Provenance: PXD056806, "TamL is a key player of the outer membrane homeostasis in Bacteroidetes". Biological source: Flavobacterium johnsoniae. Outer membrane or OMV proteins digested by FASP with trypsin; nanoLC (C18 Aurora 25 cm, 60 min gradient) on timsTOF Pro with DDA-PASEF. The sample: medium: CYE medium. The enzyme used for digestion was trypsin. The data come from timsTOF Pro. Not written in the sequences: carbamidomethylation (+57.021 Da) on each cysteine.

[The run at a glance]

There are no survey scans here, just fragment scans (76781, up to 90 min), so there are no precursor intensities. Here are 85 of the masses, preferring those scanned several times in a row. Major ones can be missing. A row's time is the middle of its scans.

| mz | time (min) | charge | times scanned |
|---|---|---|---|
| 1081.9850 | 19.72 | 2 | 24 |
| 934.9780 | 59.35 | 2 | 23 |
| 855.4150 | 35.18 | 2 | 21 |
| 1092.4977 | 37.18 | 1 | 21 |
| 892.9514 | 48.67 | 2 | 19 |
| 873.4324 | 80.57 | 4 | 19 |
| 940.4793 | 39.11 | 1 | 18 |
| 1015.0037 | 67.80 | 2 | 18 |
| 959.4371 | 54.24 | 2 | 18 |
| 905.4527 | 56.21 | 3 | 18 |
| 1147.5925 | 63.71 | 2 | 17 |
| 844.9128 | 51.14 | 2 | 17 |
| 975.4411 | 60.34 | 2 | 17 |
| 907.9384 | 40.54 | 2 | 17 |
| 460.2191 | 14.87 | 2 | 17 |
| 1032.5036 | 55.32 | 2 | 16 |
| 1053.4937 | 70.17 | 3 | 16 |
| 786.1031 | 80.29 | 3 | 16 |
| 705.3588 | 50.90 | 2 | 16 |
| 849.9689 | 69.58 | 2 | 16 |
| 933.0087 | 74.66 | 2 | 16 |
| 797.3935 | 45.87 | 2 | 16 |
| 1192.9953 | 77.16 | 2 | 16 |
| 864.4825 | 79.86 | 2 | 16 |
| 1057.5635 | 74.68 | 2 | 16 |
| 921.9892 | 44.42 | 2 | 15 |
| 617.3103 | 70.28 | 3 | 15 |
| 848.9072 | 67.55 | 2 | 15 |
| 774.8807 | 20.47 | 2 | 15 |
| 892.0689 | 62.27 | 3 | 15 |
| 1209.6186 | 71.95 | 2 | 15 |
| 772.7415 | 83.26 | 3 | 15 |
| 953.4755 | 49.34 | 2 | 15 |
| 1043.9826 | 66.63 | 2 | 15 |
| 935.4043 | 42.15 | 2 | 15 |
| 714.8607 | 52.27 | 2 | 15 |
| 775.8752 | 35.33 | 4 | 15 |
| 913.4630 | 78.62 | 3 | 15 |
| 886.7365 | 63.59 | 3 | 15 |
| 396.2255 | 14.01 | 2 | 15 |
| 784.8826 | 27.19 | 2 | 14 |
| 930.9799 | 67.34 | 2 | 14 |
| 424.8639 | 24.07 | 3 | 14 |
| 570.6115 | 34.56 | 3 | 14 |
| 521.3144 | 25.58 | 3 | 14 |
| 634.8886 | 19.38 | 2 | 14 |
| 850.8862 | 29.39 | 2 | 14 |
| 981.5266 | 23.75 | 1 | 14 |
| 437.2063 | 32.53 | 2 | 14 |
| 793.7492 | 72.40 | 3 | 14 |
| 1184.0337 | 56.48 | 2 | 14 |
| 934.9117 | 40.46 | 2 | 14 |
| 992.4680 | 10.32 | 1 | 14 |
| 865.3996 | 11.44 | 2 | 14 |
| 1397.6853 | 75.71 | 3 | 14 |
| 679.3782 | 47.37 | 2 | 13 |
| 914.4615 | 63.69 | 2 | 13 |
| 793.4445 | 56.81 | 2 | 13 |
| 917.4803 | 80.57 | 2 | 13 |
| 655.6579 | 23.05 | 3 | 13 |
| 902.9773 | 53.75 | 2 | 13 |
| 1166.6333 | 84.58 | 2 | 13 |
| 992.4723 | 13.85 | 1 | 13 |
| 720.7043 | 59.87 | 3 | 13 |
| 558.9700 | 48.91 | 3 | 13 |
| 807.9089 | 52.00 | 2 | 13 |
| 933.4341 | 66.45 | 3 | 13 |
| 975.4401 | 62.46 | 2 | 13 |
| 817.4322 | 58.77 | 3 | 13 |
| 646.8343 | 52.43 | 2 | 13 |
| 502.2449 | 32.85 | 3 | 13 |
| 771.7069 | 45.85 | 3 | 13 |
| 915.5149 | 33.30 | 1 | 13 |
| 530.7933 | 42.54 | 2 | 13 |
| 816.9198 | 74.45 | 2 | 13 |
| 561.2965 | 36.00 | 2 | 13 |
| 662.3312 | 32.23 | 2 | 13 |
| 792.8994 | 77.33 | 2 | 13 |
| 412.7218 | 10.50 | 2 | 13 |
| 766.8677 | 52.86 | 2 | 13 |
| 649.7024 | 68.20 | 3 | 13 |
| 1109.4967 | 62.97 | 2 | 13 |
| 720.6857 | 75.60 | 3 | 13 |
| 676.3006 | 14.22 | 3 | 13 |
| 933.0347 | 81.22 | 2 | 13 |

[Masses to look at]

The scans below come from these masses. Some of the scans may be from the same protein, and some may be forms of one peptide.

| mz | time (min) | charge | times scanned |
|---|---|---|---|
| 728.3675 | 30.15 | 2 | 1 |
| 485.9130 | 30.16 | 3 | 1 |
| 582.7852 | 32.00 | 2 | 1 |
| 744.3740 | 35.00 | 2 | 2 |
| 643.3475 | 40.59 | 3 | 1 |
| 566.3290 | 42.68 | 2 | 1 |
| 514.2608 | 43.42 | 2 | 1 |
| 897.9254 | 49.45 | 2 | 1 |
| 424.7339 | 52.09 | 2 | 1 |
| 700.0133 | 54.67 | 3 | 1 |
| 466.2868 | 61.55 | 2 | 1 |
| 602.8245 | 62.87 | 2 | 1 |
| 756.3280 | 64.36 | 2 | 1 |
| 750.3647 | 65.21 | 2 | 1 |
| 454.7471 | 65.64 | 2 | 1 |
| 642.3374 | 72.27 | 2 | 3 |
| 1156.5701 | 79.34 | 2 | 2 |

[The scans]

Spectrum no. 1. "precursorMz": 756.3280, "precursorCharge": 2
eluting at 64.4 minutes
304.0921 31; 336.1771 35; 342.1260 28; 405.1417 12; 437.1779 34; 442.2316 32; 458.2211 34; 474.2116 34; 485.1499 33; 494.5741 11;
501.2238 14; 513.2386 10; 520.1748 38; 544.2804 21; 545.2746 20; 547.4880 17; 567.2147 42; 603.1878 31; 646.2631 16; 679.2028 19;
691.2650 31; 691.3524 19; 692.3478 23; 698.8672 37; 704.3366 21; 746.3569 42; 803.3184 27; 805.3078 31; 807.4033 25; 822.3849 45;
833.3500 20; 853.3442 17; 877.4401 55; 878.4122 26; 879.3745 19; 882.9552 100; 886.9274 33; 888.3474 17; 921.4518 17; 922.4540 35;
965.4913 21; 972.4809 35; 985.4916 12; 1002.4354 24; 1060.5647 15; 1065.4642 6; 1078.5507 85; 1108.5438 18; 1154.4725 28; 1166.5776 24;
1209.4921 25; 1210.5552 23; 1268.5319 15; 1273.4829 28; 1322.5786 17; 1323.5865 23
Best candidate: N[+0.9840]GMTDAVMFNPEGK, probability 70%
Protein: Nicotinate-nucleotide adenylyltransferase (Fjoh_2441, A5FH54), if the peptide is right
Peak annotations: y5 = 544.2804, y6 +F = 691.3524, y7 +M = 822.3849, y8 +V = 921.4518, b3 +N[+0.9840]GM = 304.0921, b4 +T = 405.1417, b5 +D = 520.1748, y12-NH3 = 1322.5786, b8-H2O = 803.3184, y12-NH3+i = 1323.5865

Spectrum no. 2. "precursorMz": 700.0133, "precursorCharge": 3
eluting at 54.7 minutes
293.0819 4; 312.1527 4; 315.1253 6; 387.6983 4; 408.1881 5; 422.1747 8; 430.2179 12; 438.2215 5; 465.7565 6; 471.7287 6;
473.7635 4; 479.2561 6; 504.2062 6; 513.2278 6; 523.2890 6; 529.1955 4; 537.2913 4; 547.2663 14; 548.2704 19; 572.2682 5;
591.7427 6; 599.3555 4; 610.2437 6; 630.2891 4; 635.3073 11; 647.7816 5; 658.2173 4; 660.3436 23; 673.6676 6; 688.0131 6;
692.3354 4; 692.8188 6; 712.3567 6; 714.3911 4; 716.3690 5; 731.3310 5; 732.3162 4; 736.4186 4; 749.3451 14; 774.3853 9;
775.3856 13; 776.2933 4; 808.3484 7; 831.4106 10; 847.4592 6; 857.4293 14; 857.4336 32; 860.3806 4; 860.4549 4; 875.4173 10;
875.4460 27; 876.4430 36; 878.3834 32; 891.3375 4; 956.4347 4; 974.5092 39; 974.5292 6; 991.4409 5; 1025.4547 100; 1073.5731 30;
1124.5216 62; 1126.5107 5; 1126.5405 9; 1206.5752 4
Best candidate: RFENINTVVFENSNEASK, probability 99%
Protein: Glucosamine-6-phosphate deaminase (Fjoh_2381, A5FHB8)
Peak annotations: y5 = 548.2704, y6 +S = 635.3073, y7 +N = 749.3451, y8 +E = 878.3834, y9 +F = 1025.4547, y9(2+) = 513.2278, y10 +V = 1124.5216, b4 = 547.2663, b5 +I = 660.3436, b6 +N = 774.3853, b6(2+) = 387.6983, b7 +T = 875.4460, b7(2+) = 438.2215, b8 +V = 974.5092, b9 +V = 1073.5731, b9(2+) = 537.2913, y7-H2O = 731.3310, y7-NH3 = 732.3162, y8-H2O = 860.3806, y11-NH3 = 1206.5752, b7-H2O = 857.4293

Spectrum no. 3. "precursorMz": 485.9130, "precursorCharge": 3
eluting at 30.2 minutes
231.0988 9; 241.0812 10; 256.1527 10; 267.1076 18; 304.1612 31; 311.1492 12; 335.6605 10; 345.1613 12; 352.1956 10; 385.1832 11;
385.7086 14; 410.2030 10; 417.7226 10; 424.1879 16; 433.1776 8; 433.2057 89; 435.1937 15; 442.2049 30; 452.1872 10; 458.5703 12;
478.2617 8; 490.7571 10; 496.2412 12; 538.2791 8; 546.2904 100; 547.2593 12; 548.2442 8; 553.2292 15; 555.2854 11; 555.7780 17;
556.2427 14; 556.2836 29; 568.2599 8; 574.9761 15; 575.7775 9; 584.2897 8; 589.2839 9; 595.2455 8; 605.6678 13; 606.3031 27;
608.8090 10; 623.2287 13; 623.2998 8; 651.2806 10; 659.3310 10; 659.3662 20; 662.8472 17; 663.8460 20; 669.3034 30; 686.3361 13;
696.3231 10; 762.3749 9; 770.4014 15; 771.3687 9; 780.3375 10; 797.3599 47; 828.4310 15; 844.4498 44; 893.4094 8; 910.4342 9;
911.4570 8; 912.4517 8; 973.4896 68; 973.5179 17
Best candidate: MLTHEGQIIEER, probability 99%
Protein: Nicotinate-nucleotide adenylyltransferase (Fjoh_2441, A5FH54)
Peak annotations: y2 +ER = 304.1612, y3 +E = 433.2057, y4 +I = 546.2904, y5 +I = 659.3662, y7 +GQ = 844.4498, y8 +E = 973.4896, y9(2+) +H = 555.7780, y10(2+) +T = 606.3031, y11(2+) +L = 662.8472, b6 = 669.3034, b7 +Q = 797.3599, b8 +I = 910.4342, y6-NH3 = 770.4014, y6-NH3(2+) = 385.7086, y9-NH3(2+) = 547.2593, b6-H2O = 651.2806, b7-NH3 = 780.3375, b8-NH3 = 893.4094, internal-HE = 267.1076, internal-LTH = 352.1956, internal-HEGQ = 452.1872

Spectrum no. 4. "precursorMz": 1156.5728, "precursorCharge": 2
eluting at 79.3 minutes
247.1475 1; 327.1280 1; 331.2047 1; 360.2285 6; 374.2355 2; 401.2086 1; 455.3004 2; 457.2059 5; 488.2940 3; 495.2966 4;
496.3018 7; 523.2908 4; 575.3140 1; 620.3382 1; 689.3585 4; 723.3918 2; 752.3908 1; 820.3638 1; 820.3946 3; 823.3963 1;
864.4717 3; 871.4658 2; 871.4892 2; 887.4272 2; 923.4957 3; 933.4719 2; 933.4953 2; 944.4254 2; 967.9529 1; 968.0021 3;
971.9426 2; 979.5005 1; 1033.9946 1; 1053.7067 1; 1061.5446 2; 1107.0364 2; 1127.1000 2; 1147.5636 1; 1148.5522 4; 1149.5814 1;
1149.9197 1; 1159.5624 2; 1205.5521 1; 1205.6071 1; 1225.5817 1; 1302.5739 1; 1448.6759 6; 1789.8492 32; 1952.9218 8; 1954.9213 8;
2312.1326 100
Best candidate: VFLYPMLDEDGVLMNSNNLK, probability 99%
Protein: Nicotinate-nucleotide adenylyltransferase (Fjoh_2441, A5FH54)
Peak annotations: y3 +NLK = 374.2355, y5 +SN = 575.3140, y6 +N = 689.3585, y7 +M = 820.3946, y8 +L = 933.4719, y13 = 1448.6759, y16 +PML = 1789.8492, y17 +Y = 1952.9218, y19(2+) +FL = 1107.0364, b2 +VF = 247.1475, b3 +L = 360.2285, b4 +Y = 523.2908, b5 +P = 620.3382, b7 +ML = 864.4717, b8 +D = 979.5005, y17-H2O(2+) = 967.9529, b10-H2O = 1205.5521, a4 = 495.2966, precursor-H2O(2+) = 1147.5636, precursor = 2312.1326

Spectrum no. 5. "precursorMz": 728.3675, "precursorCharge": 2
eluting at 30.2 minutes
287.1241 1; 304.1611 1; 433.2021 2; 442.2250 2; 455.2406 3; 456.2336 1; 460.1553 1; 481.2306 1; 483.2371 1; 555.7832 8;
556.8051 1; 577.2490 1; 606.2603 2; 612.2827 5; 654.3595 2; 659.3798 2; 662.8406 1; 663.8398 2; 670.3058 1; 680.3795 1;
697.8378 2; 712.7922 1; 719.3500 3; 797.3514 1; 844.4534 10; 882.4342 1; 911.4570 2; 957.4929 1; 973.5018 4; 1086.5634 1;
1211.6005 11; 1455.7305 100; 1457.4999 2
The same neutral mass as scan 3, at another charge and at about the same time. The peaks in common include that scan's b7, y2, y3, y5, y7, y8, y9(2+) and y11(2+).
Best candidate: MLTHEGQIIEER, probability 99%
Protein: Nicotinate-nucleotide adenylyltransferase (Fjoh_2441, A5FH54)
Peak annotations: y2 +ER = 304.1611, y3 +E = 433.2021, y5 +II = 659.3798, y7 +GQ = 844.4534, y8 +E = 973.5018, y9(2+) +H = 555.7832, y10 +T = 1211.6005, y11(2+) +L = 662.8406, b4 = 483.2371, b5 +E = 612.2827, b7 +GQ = 797.3514, a4 = 455.2406, precursor-H2O(2+) = 719.3500, precursor = 1455.7305

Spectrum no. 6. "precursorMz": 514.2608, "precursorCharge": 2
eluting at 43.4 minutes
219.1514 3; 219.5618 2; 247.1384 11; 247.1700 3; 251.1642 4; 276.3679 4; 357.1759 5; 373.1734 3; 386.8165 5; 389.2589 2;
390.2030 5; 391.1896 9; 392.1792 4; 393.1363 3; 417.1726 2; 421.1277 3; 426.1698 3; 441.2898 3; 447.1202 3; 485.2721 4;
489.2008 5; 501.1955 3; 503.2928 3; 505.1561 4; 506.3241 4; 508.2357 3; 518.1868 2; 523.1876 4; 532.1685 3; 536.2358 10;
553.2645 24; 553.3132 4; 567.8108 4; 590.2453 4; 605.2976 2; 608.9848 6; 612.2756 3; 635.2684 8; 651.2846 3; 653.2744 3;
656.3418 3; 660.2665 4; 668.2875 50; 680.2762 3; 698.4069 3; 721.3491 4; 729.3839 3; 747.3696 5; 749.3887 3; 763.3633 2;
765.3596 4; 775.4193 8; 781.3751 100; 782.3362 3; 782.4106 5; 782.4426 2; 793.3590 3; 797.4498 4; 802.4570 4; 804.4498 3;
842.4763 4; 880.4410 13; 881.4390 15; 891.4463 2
Best candidate: FVIDYNEK, probability 99%
Protein: Glucosamine-6-phosphate deaminase (Fjoh_2381, A5FHB8)
Peak annotations: y3 +NEK = 390.2030, y4 +Y = 553.2645, y5 +D = 668.2875, y6 +I = 781.3751, y6(2+) = 391.1896, y7 +V = 880.4410, y3-NH3 = 373.1734, y4-NH3 = 536.2358, y6-H2O = 763.3633, a2 = 219.1514, internal-IDY = 392.1792

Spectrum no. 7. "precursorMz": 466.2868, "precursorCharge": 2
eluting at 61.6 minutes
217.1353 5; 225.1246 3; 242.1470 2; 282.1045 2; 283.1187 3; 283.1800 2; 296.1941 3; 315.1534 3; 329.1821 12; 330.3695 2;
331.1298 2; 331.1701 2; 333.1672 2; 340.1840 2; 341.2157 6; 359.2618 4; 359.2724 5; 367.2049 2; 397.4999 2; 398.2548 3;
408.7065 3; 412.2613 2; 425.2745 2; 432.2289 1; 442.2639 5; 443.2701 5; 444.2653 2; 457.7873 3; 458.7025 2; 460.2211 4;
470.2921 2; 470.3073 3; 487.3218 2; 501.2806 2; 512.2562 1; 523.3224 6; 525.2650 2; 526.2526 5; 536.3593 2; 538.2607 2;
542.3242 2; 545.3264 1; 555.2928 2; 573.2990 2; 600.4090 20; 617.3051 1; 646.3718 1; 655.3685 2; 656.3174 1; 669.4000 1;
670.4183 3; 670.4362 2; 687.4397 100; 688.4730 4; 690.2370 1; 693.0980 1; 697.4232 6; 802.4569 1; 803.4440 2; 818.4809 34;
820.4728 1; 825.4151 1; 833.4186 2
Best candidate: LMSLQLVK, probability 99%
Protein: Nicotinate-nucleotide adenylyltransferase (Fjoh_2441, A5FH54)
Peak annotations: y3 +LVK = 359.2618, y4 +Q = 487.3218, y5 +L = 600.4090, y6 +S = 687.4397, y7 +M = 818.4809, b5 = 573.2990, y4-NH3 = 470.2921, y6-NH3 = 670.4183, b5-H2O = 555.2928, a2 = 217.1353, internal-LQ = 242.1470, internal-SLQ = 329.1821, internal-QLV = 341.2157, internal-SLQL = 442.2639, internal-MSLQ = 460.2211

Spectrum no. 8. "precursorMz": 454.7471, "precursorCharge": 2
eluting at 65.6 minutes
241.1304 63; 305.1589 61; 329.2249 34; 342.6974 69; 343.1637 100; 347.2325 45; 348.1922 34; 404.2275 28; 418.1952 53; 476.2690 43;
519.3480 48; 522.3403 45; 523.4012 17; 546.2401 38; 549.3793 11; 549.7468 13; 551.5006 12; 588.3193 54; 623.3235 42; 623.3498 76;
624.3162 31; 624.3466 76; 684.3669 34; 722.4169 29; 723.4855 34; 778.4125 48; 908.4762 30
Best candidate: WVFELSK, probability 99%
Protein: Phosphate-selective porin O and P (Fjoh_0105, A5FNS6)
Peak annotations: y3 +LSK = 347.2325, y4 +E = 476.2690, y5 +F = 623.3498, y6 +V = 722.4169

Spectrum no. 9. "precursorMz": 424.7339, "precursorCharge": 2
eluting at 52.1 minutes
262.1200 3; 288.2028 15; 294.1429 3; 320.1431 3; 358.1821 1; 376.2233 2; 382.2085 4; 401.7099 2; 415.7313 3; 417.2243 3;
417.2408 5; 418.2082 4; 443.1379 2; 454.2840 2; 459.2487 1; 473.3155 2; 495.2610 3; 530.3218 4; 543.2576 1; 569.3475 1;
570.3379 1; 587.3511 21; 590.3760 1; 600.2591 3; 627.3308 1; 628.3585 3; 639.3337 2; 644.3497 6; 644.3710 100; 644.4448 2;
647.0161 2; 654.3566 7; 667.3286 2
Best candidate: FGGEGIIR, probability 90%
Protein: Putative membrane protein (SAMN05444388_101250, A0A1M5G5D1)
Peak annotations: y2 +IR = 288.2028, y5 +EGI = 587.3511, y6 +G = 644.3710, b3 +FGG = 262.1200, y5-H2O = 569.3475, b6-H2O = 543.2576, precursor-H2O(2+) = 415.7313

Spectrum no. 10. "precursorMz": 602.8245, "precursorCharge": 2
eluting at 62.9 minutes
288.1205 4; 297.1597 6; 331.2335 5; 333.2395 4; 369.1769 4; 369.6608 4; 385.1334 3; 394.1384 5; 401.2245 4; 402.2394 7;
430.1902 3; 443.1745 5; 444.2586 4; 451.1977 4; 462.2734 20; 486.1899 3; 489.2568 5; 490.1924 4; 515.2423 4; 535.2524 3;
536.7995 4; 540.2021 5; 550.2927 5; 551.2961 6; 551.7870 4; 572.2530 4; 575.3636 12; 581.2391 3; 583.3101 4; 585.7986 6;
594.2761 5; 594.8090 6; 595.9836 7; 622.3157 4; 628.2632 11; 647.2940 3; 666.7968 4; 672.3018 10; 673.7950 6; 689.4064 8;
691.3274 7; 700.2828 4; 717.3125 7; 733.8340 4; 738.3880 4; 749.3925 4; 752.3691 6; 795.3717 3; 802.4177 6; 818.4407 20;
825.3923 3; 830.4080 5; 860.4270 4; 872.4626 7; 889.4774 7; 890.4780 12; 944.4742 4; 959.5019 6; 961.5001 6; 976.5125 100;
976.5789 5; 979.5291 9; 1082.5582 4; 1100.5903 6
Best candidate: none found
Several fragments fit a peptide of similar m/z: NISAENLMALK (2+, m/z 602.33): y3 = 331.2335, y4 = 462.2734, b5 = 515.2423, y6 = 689.4064, y7 = 818.4407, y8 = 889.4774, y9 = 976.5125

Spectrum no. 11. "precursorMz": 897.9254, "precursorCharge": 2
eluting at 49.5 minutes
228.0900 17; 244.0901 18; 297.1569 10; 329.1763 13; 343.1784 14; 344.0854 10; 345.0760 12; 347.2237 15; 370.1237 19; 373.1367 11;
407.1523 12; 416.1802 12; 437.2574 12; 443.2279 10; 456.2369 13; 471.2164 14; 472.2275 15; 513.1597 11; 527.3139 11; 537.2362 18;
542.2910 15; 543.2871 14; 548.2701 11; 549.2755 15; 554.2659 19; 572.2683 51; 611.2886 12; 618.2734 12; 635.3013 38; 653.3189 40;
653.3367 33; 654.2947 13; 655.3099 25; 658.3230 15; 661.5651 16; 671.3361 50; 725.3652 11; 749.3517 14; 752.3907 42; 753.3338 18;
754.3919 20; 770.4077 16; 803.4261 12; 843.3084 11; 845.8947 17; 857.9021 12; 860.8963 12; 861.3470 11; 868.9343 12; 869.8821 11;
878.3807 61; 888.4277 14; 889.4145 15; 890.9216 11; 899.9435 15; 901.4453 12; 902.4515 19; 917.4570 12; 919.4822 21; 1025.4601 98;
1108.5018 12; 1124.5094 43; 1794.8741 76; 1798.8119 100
Relative to scan 2, this peptide measures about 303.18 Da lighter. Shared peaks include that scan's y5, y6, y7, y8, y9 and y10. Moved by the same mass: scan 2's b4 to 244.0901 (b2 here), b7 to 572.2683 (b5 here), b8 to 671.3361 (b6 here), b9 to 770.4077 (b7 here).
Best candidate: ENINTVVFENSNEASK, probability 99%
Protein: Glucosamine-6-phosphate deaminase (Fjoh_2381, A5FHB8)
Peak annotations: y5 = 548.2701, y6 +S = 635.3013, y7 +N = 749.3517, y8 +E = 878.3807, y9 +F = 1025.4601, y10 +V = 1124.5094, b2 +EN = 244.0901, b4 +IN = 471.2164, b5 +T = 572.2683, b6 +V = 671.3361, b7 +V = 770.4077, b8 +F = 917.4570, y6-NH3 = 618.2734, y8-NH3 = 861.3470, b5-H2O = 554.2659, b6-H2O = 653.3189, b7-H2O = 752.3907, a3 = 329.1763, a4 = 443.2279, precursor-NH3(2+) = 889.4145

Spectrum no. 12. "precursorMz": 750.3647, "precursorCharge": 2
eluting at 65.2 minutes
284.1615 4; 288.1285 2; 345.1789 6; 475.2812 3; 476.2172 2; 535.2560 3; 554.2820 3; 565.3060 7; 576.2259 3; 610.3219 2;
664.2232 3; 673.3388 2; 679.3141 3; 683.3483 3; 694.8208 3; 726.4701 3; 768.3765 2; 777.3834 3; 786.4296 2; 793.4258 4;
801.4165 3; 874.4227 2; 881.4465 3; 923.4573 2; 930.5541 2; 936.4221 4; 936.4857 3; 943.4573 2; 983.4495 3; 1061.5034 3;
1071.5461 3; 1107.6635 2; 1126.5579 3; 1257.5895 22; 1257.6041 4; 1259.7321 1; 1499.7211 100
Best candidate: IEMGFEIDRFDK, probability 90%
Protein: Phosphate-selective porin O and P (Fjoh_0105, A5FNS6)
Peak annotations: y4 = 565.3060, y6 +ID = 793.4258, y9 +GFE = 1126.5579, y10 +M = 1257.5895, precursor = 1499.7211

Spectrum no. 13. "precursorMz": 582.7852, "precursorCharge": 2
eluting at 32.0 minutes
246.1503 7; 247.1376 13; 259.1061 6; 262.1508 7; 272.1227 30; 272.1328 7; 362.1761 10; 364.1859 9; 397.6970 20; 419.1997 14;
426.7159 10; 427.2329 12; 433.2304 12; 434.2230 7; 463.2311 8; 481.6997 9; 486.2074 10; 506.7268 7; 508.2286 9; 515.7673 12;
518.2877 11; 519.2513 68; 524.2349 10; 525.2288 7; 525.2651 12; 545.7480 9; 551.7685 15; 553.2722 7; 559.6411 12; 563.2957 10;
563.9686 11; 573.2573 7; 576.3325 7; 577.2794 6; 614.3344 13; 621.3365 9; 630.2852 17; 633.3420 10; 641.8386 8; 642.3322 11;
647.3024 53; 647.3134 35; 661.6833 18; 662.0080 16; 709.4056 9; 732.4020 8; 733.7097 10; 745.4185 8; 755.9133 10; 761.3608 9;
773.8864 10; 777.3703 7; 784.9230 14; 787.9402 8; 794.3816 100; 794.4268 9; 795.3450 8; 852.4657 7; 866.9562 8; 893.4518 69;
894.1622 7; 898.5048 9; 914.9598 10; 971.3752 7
Best candidate: DGVVFQGTDAR, probability 99%
Protein: Glucosamine-6-phosphate deaminase (Fjoh_2381, A5FHB8)
Peak annotations: y5 = 519.2513, y6 +Q = 647.3134, y7 +F = 794.3816, y7(2+) = 397.6970, y8 +V = 893.4518, y10(2+) +GV = 525.2651, b3 +DGV = 272.1227, y6-NH3 = 630.2852

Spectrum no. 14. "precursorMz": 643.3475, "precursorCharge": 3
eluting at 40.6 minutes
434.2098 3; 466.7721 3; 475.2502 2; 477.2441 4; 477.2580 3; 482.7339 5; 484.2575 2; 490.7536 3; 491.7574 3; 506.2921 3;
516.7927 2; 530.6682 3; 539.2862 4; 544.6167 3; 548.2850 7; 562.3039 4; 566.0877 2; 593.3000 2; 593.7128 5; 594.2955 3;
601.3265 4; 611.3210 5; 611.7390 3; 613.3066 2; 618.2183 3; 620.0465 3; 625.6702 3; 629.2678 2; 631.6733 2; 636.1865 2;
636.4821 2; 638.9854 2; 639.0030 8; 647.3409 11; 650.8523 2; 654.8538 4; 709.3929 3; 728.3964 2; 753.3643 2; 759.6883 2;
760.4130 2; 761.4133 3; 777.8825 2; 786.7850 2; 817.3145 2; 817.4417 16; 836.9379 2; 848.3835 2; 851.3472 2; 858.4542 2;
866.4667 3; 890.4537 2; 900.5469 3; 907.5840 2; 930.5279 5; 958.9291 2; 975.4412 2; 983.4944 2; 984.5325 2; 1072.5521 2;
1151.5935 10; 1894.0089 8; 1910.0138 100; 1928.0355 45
Best candidate: QKENKPCILGLATGSSPK, probability 90%
Protein: Glucosamine-6-phosphate deaminase (Fjoh_2381, A5FHB8)
Peak annotations: y5 = 475.2502, y7 +AT = 647.3409, y8 +L = 760.4130, y9 +G = 817.4417, y10 +L = 930.5279, y13(2+) +PCI = 650.8523, b5-NH3 = 611.3210, b7-H2O(2+) = 434.2098, b8-H2O(2+) = 490.7536, b10-NH3 = 1151.5935, precursor = 1928.0355

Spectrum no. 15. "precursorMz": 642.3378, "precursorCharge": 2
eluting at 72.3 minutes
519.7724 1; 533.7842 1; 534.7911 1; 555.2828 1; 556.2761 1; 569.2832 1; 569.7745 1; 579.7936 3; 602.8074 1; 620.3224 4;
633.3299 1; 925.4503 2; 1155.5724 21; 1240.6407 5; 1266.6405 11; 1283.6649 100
Best candidate: unassigned

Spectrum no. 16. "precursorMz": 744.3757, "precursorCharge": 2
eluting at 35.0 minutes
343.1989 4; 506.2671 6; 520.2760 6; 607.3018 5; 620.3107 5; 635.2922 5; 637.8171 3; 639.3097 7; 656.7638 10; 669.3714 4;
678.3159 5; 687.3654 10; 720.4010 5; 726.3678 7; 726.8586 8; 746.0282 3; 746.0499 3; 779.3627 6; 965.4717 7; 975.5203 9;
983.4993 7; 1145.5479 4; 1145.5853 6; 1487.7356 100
Best candidate: DVKYEITGNYTGK, probability 90%
Protein: Hypothetical lipoprotein (Fjoh_0561, A5FMH4)
Peak annotations: y6 = 639.3097, y10 = 1145.5479, b3 +DVK = 343.1989, b4 +Y = 506.2671, b5 +E = 635.2922, y9-NH3 = 965.4717, precursor = 1487.7356

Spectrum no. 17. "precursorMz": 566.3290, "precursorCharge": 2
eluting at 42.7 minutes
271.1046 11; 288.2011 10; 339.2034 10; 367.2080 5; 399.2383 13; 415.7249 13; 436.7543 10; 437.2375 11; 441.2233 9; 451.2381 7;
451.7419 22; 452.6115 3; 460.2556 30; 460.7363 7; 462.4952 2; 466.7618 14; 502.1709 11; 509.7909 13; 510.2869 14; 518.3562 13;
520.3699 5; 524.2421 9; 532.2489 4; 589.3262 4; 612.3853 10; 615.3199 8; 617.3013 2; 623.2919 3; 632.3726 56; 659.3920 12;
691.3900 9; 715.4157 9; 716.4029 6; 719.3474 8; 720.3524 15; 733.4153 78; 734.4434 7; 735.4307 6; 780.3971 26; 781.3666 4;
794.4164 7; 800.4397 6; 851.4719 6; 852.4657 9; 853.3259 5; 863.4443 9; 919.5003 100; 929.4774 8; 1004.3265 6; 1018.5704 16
Best candidate: IVWTDKLTR, probability 99%
Protein: Glucosamine-6-phosphate deaminase (Fjoh_2381, A5FHB8)
Peak annotations: y5 = 632.3726, y6 +T = 733.4153, y6(2+) = 367.2080, y7 +W = 919.5003, y7(2+) = 460.2556, y8 +V = 1018.5704, y8(2+) = 509.7909, b3 +IVW = 399.2383, b5 +TD = 615.3199, y6-H2O = 715.4157, y6-NH3 = 716.4029, y7-NH3(2+) = 451.7419

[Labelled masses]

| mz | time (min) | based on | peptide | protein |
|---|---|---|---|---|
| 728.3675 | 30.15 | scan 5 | MLTHEGQIIEER | Nicotinate-nucleotide adenylyltransferase (A5FH54) |
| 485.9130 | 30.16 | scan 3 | MLTHEGQIIEER | Nicotinate-nucleotide adenylyltransferase (A5FH54) |
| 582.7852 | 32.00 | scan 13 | DGVVFQGTDAR | Glucosamine-6-phosphate deaminase (A5FHB8) |
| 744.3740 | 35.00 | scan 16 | DVKYEITGNYTGK | Hypothetical lipoprotein (A5FMH4) |
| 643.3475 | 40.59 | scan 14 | QKENKPCILGLATGSSPK | Glucosamine-6-phosphate deaminase (A5FHB8) |
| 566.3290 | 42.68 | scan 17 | IVWTDKLTR | Glucosamine-6-phosphate deaminase (A5FHB8) |
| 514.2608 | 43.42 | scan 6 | FVIDYNEK | Glucosamine-6-phosphate deaminase (A5FHB8) |
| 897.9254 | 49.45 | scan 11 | ENINTVVFENSNEASK | Glucosamine-6-phosphate deaminase (A5FHB8) |
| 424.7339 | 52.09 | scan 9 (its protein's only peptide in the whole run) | FGGEGIIR | Putative membrane protein (A0A1M5G5D1) (rests on one peptide) |
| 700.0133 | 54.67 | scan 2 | RFENINTVVFENSNEASK | Glucosamine-6-phosphate deaminase (A5FHB8) |
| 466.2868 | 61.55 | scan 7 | LMSLQLVK | Nicotinate-nucleotide adenylyltransferase (A5FH54) |
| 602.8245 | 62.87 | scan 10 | unassigned | - |
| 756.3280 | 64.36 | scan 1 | N[+0.9840]GMTDAVMFNPEGK (uncertain) | Nicotinate-nucleotide adenylyltransferase (A5FH54), if the peptide is right |
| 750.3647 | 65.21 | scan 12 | IEMGFEIDRFDK | Phosphate-selective porin O and P (A5FNS6) |
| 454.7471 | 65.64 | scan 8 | WVFELSK | Phosphate-selective porin O and P (A5FNS6) |
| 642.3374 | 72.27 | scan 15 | unassigned | - |
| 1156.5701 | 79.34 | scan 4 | VFLYPMLDEDGVLMNSNNLK | Nicotinate-nucleotide adenylyltransferase (A5FH54) |

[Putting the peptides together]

- Scans 2, 6, 11, 13, 14 and 17: 6 peptides of Glucosamine-6-phosphate deaminase (Fjoh_2381, A5FHB8). These scans cover residues 15-32, 46-63, 277-285, 414-421 and 596-606 of its 642 residues.
- Scans 3, 4, 5 and 7: 3 peptides of Nicotinate-nucleotide adenylyltransferase (Fjoh_2441, A5FH54). These scans cover residues 92-103, 222-229 and 390-409 of its 486 residues. Scan 1 may belong here too.
- Scans 8 and 12: 2 peptides of Phosphate-selective porin O and P (Fjoh_0105, A5FNS6). These scans cover residues 213-219 and 350-361 of its 382 residues.